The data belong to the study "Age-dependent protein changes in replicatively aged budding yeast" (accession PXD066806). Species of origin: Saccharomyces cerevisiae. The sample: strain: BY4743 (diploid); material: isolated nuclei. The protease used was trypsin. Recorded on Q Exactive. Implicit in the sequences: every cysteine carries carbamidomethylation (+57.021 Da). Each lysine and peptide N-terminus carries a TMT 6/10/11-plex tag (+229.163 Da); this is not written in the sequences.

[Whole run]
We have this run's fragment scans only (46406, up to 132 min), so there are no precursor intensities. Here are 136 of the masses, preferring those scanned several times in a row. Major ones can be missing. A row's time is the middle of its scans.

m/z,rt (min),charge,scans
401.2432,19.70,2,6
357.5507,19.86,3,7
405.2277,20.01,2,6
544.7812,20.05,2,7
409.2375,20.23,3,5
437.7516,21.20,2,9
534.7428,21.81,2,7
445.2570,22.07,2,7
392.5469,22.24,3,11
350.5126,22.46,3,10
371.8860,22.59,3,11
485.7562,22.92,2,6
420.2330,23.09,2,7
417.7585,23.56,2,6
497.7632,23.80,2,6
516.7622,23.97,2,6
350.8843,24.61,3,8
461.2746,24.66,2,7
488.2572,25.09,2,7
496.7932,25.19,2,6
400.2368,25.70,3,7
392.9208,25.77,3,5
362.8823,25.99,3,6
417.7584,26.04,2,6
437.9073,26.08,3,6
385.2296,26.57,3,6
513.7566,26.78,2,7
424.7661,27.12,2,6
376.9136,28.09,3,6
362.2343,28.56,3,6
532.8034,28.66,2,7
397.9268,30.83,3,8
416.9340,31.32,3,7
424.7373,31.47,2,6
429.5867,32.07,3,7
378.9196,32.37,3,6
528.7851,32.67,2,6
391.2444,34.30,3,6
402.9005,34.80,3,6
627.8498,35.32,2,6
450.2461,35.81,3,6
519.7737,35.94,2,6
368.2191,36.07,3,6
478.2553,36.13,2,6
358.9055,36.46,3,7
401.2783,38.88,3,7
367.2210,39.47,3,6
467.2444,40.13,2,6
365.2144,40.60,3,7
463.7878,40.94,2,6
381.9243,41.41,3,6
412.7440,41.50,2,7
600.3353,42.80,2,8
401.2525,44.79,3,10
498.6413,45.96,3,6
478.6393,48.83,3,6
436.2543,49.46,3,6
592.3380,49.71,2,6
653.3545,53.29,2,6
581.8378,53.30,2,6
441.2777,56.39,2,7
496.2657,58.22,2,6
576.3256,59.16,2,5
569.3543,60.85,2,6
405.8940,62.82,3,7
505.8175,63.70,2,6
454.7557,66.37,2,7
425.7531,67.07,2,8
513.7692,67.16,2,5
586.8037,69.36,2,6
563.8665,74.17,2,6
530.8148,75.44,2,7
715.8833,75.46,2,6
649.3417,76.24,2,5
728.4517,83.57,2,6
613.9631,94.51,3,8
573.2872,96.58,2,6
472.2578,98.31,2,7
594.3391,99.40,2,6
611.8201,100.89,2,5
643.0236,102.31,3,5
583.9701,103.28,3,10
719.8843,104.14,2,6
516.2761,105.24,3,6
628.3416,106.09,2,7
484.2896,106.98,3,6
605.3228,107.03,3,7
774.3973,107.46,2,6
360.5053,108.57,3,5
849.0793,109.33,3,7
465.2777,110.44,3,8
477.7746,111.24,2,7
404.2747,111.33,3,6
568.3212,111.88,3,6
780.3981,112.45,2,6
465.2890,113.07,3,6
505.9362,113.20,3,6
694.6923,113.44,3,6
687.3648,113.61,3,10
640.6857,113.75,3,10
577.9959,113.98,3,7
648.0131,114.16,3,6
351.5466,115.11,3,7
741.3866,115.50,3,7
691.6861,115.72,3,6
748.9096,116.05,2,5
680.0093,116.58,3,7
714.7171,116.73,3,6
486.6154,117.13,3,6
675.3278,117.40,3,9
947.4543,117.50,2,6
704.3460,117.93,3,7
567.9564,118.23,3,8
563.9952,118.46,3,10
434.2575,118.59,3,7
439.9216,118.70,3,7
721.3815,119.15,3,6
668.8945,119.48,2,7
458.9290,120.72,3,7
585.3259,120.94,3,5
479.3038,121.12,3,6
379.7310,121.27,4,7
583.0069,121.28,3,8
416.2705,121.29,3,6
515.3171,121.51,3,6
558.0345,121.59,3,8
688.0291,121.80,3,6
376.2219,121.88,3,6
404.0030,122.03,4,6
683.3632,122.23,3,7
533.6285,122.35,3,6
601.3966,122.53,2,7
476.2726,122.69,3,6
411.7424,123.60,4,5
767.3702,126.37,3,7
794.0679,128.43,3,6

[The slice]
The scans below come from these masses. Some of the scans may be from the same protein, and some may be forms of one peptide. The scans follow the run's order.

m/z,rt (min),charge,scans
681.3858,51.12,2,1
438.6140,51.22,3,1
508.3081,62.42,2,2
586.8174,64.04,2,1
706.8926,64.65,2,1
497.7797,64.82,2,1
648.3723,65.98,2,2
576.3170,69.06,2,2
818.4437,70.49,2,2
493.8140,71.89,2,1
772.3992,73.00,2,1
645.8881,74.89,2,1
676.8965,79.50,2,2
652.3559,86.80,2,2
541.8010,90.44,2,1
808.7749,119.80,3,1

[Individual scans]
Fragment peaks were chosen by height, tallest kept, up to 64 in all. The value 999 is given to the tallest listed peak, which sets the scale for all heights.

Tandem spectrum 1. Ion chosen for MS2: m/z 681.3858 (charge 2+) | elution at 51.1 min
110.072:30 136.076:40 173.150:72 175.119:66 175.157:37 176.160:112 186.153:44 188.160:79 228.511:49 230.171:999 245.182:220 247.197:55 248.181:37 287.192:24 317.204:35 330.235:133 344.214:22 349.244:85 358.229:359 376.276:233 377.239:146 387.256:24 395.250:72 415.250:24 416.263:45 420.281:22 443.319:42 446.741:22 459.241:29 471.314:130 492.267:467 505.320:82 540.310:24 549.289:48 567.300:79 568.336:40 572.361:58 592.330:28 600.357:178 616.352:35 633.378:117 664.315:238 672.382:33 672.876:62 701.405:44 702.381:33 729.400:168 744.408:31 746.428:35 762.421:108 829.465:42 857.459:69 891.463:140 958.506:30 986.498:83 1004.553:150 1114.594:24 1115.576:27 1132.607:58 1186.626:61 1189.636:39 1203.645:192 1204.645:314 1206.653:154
Interpretation: QLEEQEK - very strong, 99%
Assigned peaks:
ion	m/z
whole tag	230.17
b1	358.23
y1	376.28
b3	600.36
b4	729.40
y6	1004.55
y5	891.46
a1	330.24
b2	471.31
y3	633.38
y4	762.42
b6	986.50
y2	505.32
b5	857.46
precursor-NH3^2	672.88
a3	572.36
a4	701.41
a5	829.47
a2	443.32
y3-NH3	616.35
precursor-H2O^2	672.38
y4-H2O	744.41
a6	958.51

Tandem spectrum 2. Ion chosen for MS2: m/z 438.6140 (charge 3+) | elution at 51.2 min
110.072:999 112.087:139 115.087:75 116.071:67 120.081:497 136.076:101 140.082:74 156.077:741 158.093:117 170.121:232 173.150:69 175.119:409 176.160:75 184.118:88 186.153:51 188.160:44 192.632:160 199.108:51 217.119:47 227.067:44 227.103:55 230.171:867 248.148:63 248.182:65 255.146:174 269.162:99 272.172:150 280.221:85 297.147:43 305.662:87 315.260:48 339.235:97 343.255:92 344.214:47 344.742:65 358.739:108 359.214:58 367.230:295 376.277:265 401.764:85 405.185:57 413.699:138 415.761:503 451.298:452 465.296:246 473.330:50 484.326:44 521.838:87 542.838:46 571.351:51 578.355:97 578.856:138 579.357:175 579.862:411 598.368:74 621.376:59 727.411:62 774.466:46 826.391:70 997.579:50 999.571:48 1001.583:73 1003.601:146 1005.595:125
Interpretation: KENVIPR - very strong, 99%
Assigned peaks:
ion	m/z
whole tag	230.17
b3^2	415.76
y1	175.12
b4^2	465.30
y2-NH3	255.15
y2	272.17
R-NH3 immonium	112.09
y1-NH3	158.09
b2^2	358.74
b5^2	521.84
y5	598.37
y6	727.41
y4	484.33

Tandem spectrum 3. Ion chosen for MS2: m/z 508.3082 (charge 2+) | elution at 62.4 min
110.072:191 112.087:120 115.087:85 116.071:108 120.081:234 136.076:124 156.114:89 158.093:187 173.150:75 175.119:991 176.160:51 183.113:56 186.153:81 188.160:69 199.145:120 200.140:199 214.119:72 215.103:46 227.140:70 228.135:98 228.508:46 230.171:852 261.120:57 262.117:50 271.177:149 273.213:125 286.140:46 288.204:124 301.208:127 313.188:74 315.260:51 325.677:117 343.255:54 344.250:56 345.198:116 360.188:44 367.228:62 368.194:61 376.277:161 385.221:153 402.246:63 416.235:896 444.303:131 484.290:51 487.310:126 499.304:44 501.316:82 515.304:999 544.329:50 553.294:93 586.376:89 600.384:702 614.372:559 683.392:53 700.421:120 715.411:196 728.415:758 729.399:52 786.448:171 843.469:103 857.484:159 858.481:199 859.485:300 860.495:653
Interpretation: ADVVNIR - very strong, 99%
Assigned peaks:
ion	m/z
b3	515.30
y1	175.12
b2	416.24
whole tag	230.17
b5	728.42
y5	600.38
b4	614.37
internal-NI-CO	200.14
y6	715.41
y1-NH3	158.09
y3-NH3	385.22
y2-NH3	271.18
b1	301.21
a3	487.31
a1	273.21
y2	288.20
internal-VV	199.15
R-NH3 immonium	112.09
a5	700.42
internal-NI	228.14
a4	586.38
y4	501.32
internal-VVN	313.19
internal-VN	214.12
y3	402.25
y4-NH3	484.29
internal-DV	215.10
precursor-H2O^2	499.30

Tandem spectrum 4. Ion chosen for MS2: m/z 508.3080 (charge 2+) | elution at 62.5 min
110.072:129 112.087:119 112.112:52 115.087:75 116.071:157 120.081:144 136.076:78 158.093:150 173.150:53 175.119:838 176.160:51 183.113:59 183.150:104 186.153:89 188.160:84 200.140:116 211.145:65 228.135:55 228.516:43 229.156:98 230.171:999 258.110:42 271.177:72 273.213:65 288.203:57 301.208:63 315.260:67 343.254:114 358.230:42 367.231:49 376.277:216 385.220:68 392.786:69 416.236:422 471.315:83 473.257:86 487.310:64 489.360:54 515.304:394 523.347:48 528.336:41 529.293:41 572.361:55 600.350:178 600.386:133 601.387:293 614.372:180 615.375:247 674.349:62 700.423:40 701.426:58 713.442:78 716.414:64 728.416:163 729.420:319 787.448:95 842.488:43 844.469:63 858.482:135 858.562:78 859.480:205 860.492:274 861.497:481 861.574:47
Same precursor as scan 3 and at about the same time. Shared peaks include that scan's b1, b2, b3, b4, b5, y1, y2 and y5.
Interpretation: ADVVNIR - very strong, 99%
Assigned peaks:
ion	m/z
whole tag	230.17
y1	175.12
b2	416.24
b3	515.30
b4	614.37
b5	728.42
y1-NH3	158.09
y5	600.39
R-NH3 immonium	112.09
y2-NH3	271.18
y3-NH3	385.22
a1	273.21
a3	487.31
b1	301.21
y2	288.20
a5	700.42

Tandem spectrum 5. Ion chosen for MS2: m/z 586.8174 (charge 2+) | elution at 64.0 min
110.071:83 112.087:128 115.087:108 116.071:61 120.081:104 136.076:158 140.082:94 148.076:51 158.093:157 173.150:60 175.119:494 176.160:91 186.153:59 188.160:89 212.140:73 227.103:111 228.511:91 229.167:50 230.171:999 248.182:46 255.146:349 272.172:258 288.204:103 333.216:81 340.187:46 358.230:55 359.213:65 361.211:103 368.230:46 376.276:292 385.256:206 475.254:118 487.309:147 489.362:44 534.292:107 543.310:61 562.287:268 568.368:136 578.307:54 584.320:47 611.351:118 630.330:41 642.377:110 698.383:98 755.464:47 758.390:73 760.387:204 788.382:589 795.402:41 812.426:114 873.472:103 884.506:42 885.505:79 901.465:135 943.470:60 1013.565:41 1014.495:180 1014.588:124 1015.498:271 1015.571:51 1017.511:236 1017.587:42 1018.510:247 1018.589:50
Interpretation: MNSPELPR - very strong, 99%
Assigned peaks:
ion	m/z
whole tag	230.17
b5	788.38
y1	175.12
y2-NH3	255.15
b3	562.29
y2	272.17
y3	385.26
a5	760.39
y1-NH3	158.09
b6	901.47
R-NH3 immonium	112.09
y5	611.35
b2	475.25
y7	812.43
a3	534.29
a6	873.47
b1	361.21
y6	698.38
a1	333.22
precursor-NH3^2	578.31
internal-PEL	340.19
y3-NH3	368.23
y7-NH3	795.40

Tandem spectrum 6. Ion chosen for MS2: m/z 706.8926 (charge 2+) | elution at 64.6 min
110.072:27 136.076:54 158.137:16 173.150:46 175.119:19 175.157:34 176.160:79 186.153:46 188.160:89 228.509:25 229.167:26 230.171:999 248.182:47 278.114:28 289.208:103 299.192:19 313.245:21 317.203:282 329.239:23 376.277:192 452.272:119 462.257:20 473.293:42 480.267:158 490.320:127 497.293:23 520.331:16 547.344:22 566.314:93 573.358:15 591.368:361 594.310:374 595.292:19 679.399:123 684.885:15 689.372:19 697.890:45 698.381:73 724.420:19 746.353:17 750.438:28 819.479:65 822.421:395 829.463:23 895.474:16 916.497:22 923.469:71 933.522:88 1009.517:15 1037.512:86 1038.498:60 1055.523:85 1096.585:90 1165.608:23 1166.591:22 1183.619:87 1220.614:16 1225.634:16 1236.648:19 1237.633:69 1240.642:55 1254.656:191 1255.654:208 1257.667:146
Interpretation: SYNIDTNK - very strong, 99%
Assigned peaks:
ion	m/z
whole tag	230.17
b5	822.42
b3	594.31
y3	591.37
b1	317.20
y1	376.28
b2	480.27
y2	490.32
a2	452.27
a1	289.21
a3	566.31
y7	1096.59
y6	933.52
b7	1037.51
precursor-NH3^2	698.38
b6	923.47
y5	819.48
Y immonium	136.08
precursor-H2O^2	697.89
y2-NH3	473.29
internal-YN	278.11
y6-NH3	916.50
b2-H2O	462.26
a6	895.47
a7	1009.52
y3-H2O	573.36

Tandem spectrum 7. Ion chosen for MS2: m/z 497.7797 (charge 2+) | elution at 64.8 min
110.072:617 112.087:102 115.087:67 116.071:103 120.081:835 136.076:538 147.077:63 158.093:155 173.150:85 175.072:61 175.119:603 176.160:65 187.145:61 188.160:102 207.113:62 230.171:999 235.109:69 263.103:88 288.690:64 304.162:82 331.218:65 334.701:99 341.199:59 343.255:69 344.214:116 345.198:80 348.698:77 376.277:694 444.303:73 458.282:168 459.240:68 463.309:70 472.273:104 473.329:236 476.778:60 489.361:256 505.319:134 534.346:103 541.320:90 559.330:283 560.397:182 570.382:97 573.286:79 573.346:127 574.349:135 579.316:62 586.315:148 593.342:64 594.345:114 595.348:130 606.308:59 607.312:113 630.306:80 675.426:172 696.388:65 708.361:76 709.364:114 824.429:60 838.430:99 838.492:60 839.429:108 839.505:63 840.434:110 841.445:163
Interpretation: no reliable match

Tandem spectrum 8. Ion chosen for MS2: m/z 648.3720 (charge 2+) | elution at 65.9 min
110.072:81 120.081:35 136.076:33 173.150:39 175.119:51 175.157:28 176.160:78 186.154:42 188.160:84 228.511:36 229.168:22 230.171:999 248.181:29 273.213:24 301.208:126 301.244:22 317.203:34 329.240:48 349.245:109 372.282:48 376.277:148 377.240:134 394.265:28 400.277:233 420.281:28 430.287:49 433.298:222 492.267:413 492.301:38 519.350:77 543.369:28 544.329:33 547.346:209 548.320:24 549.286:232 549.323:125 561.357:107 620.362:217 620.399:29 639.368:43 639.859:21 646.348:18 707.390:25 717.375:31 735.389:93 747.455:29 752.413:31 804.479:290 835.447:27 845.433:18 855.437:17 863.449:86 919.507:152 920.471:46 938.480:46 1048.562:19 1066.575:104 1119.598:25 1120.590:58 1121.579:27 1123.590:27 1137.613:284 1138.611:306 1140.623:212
Interpretation: FDGVSQGK - very strong, 99%
Assigned peaks:
ion	m/z
whole tag	230.17
b2	492.27
y6	804.48
b3	549.29
y2	433.30
y7	919.51
y1	376.28
b1	377.24
a1	349.25
y3	561.36
b5	735.39
b6	863.45
b7	920.47
precursor-H2O^2	639.37
F immonium	120.08
y3-NH3	544.33
b5-H2O	717.38
y5	747.46
a5	707.39
precursor-NH3^2	639.86
b6-H2O	845.43

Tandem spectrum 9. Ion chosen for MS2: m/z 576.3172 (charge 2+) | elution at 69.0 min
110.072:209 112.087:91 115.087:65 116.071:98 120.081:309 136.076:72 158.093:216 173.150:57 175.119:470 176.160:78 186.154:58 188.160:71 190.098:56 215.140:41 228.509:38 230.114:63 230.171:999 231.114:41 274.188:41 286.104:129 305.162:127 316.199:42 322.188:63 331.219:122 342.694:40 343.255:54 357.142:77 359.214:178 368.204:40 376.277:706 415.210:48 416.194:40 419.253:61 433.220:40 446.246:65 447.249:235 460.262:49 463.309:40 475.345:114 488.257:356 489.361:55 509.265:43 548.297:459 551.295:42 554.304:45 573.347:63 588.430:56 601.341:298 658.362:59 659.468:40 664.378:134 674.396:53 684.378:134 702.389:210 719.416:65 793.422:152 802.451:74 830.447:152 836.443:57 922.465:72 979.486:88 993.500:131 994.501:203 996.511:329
Interpretation: EELTQFR - very strong, 99%
Assigned peaks:
ion	m/z
whole tag	230.17
y1	175.12
b2	488.26
F immonium	120.08
b3	601.34
y1-NH3	158.09
b4	702.39
b1	359.21
y6	793.42
b5	830.45
b4-H2O	684.38
y5	664.38
y2-NH3	305.16
a1	331.22
R-NH3 immonium	112.09
a5	802.45
a3	573.35
y2	322.19
a4	674.40
a2	460.26
y4	551.30
y3-NH3	433.22

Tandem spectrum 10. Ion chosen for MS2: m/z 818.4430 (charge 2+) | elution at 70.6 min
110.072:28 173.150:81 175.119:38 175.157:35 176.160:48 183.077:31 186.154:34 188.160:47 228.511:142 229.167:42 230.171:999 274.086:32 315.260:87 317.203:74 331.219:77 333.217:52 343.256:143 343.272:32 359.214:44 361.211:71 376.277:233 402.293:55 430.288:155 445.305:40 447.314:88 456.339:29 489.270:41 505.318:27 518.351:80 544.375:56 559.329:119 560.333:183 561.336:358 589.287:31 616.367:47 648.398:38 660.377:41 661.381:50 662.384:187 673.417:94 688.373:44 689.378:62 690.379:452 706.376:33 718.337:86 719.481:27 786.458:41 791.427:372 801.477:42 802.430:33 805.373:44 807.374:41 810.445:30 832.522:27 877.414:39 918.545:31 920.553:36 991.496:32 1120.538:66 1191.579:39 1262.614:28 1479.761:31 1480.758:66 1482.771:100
Interpretation: MQNDSALEAAK - strong, 85%; something unlisted - very weak, 15%
Assigned peaks:
ion	m/z
whole tag	230.17
y1	376.28
y2-NH3	430.29
y2	447.31
b4	718.34
y3	518.35
b1	361.21
a1	333.22
b5	805.37
b2	489.27
y7	918.55

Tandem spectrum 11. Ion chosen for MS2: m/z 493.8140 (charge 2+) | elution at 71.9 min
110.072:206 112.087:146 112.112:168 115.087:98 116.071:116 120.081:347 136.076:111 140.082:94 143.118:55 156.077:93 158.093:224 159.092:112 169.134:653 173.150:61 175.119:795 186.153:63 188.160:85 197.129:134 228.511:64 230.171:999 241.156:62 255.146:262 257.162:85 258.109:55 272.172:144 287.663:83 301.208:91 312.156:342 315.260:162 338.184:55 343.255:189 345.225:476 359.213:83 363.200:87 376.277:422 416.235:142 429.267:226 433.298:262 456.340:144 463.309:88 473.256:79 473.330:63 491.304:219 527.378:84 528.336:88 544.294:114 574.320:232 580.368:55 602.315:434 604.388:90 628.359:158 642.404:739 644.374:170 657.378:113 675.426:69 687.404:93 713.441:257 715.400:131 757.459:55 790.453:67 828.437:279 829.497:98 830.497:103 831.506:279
Interpretation: ILADAVR - strong, 95%
Assigned peaks:
ion	m/z
whole tag	230.17
y1	175.12
b4	642.40
y3	345.23
b5	713.44
y1-NH3	158.09
b1	343.26
y6	644.37
a1	315.26
R-NH3 immonium	112.09
b2	456.34
y2-NH3	257.16
b3	527.38
internal-ADA	258.11

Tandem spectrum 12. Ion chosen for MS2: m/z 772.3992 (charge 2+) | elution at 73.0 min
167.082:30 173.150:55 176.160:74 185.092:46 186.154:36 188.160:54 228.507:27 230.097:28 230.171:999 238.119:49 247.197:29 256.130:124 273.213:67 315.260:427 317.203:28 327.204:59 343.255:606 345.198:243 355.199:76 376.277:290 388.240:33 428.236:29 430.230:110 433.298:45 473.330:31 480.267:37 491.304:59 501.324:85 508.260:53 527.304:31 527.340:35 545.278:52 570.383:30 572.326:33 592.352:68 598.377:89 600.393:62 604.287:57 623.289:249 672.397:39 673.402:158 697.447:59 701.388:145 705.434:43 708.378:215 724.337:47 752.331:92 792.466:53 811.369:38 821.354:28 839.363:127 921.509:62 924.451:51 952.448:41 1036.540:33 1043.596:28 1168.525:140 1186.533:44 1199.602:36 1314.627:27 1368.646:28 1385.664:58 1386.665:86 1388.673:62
Interpretation: DYDESLTDK - very strong, 99%
Assigned peaks:
ion	m/z
whole tag	230.17
y1	376.28
b3	623.29
b1	345.20
b8	1168.53
b5	839.36
b4	752.33
y3	592.35
y6	921.51
y2	491.30
b2	508.26
y5	792.47
a6	924.45
a4	724.34
y4	705.43
b6	952.45
a5	811.37
a2	480.27
y8	1199.60
y7	1036.54
b5-H2O	821.35
a1	317.20

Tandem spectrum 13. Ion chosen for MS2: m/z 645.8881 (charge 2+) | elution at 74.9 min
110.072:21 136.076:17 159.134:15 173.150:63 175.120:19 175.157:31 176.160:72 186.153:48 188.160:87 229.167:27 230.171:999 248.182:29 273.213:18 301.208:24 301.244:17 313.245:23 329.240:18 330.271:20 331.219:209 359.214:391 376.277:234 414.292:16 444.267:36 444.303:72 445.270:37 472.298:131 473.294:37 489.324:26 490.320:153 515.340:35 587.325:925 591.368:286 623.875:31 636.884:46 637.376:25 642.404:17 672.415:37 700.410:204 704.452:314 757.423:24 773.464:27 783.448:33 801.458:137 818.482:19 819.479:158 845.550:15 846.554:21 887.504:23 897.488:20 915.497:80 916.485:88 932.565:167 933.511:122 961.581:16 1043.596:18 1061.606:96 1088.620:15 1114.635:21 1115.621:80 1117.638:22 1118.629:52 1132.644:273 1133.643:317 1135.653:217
Interpretation: ELDITNK - very strong, 99%
Assigned peaks:
ion	m/z
whole tag	230.17
b3	587.33
b1	359.21
y4	704.45
y3	591.37
y1	376.28
a1	331.22
b4	700.41
y6	932.57
y5	819.48
y2	490.32
b5	801.46
b2	472.30
b6	915.50
a2	444.30
precursor-H2O^2	636.88
a4	672.42
y2-NH3	473.29
b5-H2O	783.45
a5	773.46
precursor-NH3^2	637.38
a6	887.50
b6-H2O	897.49

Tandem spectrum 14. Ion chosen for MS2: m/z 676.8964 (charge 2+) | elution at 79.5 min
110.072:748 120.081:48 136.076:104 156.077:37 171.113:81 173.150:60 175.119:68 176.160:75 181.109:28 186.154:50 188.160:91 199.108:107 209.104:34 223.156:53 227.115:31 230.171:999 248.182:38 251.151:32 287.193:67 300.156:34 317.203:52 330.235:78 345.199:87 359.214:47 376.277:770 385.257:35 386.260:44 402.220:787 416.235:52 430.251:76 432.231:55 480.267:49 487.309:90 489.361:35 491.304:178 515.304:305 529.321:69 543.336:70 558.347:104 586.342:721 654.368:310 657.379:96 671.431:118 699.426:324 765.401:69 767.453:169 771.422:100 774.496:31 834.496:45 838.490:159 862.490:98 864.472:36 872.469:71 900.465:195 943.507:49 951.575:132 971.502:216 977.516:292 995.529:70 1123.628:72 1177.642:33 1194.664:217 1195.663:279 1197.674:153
Interpretation: GDIAIYDK - very strong, 99%
Assigned peaks:
ion	m/z
whole tag	230.17
b2	402.22
y1	376.28
b4	586.34
b5	699.43
y3	654.37
b3	515.30
b7	977.52
y2	491.30
y4	767.45
y5	838.49
y6	951.58
a5	671.43
a4	558.35
Y immonium	136.08
b6	862.49
a3	487.31
b1	287.19
a6	834.50
internal-DIA	300.16

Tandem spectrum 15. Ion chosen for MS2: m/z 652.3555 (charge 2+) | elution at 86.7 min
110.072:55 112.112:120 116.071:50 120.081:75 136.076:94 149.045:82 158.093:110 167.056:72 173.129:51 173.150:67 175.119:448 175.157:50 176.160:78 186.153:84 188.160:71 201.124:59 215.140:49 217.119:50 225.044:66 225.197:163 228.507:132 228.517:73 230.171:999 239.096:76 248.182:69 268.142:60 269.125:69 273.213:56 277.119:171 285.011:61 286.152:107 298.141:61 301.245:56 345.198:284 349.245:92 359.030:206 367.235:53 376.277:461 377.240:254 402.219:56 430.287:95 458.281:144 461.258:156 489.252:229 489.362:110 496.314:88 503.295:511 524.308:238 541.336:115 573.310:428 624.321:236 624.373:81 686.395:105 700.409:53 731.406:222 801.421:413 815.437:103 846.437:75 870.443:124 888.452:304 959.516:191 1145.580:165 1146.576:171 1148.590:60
Interpretation: DLDLDSLQR - very strong, 99%
Assigned peaks:
ion	m/z
whole tag	230.17
y4	503.30
y1	175.12
b3	573.31
b5	801.42
b6	888.45
b1	345.20
y6	731.41
y8	959.52
b2	458.28
b6-H2O	870.44
y1-NH3	158.09
y2-NH3	286.15
b4	686.40
a2	430.29
y7	846.44

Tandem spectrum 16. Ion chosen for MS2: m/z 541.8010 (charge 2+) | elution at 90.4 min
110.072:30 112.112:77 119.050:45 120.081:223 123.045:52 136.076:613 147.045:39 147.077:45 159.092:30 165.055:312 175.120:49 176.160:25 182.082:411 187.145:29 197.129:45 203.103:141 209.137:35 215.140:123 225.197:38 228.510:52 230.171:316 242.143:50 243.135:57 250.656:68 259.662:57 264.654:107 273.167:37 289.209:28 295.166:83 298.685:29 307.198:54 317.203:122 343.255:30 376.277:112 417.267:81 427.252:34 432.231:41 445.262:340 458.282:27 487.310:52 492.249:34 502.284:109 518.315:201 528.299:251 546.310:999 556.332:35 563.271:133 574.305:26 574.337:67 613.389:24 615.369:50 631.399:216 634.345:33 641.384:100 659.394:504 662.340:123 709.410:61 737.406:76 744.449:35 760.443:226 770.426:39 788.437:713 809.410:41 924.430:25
Interpretation: SQTIELY - very strong, 99%
Assigned peaks:
ion	m/z
b3	546.31
b5	788.44
Y immonium	136.08
b4	659.39
y1	182.08
b2	445.26
whole tag	230.17
b3-H2O	528.30
a5	760.44
a4	631.40
a3	518.32
internal-TI	215.14
b1	317.20
b4-H2O	641.38
y2	295.17
a2	417.27
internal-IE	243.14
internal-TI-H2O	197.13
b5-H2O	770.43
b2-H2O	427.25
internal-TI-CO	187.15
a1	289.21

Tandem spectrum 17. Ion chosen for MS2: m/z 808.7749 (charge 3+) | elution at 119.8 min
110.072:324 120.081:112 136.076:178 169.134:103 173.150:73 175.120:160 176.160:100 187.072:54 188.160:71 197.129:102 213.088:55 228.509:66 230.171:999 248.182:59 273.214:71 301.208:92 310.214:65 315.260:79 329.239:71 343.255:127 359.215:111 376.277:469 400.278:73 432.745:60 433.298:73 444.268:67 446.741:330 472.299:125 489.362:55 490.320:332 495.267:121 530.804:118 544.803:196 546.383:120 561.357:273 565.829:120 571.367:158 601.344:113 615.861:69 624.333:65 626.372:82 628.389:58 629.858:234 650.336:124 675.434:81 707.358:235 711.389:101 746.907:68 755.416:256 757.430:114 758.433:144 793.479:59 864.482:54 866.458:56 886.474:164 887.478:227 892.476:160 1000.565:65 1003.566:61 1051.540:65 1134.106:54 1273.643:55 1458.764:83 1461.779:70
Interpretation: VDKEAEQYAEQEGIK - very strong, 99%
Assigned peaks:
ion	m/z
whole tag	230.17
y1	376.28
b7^2	629.86
Y immonium	136.08
b6^2	565.83
y3	546.38
b8^2	711.39
b1	329.24
b9^2	746.91
b2	444.27
y7	1003.57
b11-H2O^2	866.46
y2	489.36

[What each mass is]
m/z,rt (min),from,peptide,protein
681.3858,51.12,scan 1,QLEEQEK,FUN12
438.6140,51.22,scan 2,KENVIPR,DIC1
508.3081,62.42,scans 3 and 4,ADVVNIR,DIC1
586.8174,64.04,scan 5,MNSPELPR,ADR1
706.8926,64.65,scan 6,SYNIDTNK,ERG13
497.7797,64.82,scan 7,unknown,-
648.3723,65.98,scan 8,FDGVSQGK,ERG13
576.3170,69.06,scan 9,EELTQFR,SHS1
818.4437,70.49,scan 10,MQNDSALEAAK,DIC1
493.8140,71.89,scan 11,ILADAVR,DIC1
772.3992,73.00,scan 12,DYDESLTDK,ERG13
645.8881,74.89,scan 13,ELDITNK,ERG13
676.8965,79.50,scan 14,GDIAIYDK,ERG13
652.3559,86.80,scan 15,DLDLDSLQR,ADR1
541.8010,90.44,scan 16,SQTIELY,ADR1
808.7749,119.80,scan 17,VDKEAEQYAEQEGIK,FUN12

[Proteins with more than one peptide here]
- Scans 1 and 17: 2 peptides of Eukaryotic translation initiation factor 5B (FUN12, P39730). These scans cover residues 182-188 and 815-829 of its 1002 residues.
- Scans 2, 3, 4, 10 and 11: 4 peptides of Mitochondrial dicarboxylate transporter (DIC1, Q06143). These scans cover residues 93-99, 126-143 and 248-254 of its 298 residues.
- Scans 5, 15 and 16: 3 peptides of Regulatory protein ADR1 (ADR1, P07248). These scans cover residues 661-669, 729-735 and 1060-1067 of its 1323 residues.
- Scans 6, 8, 12, 13 and 14: 5 peptides of Hydroxymethylglutaryl-CoA synthase (ERG13, P54839). These scans cover residues 71-78, 111-118, 188-195, 333-341 and 426-432 of its 491 residues.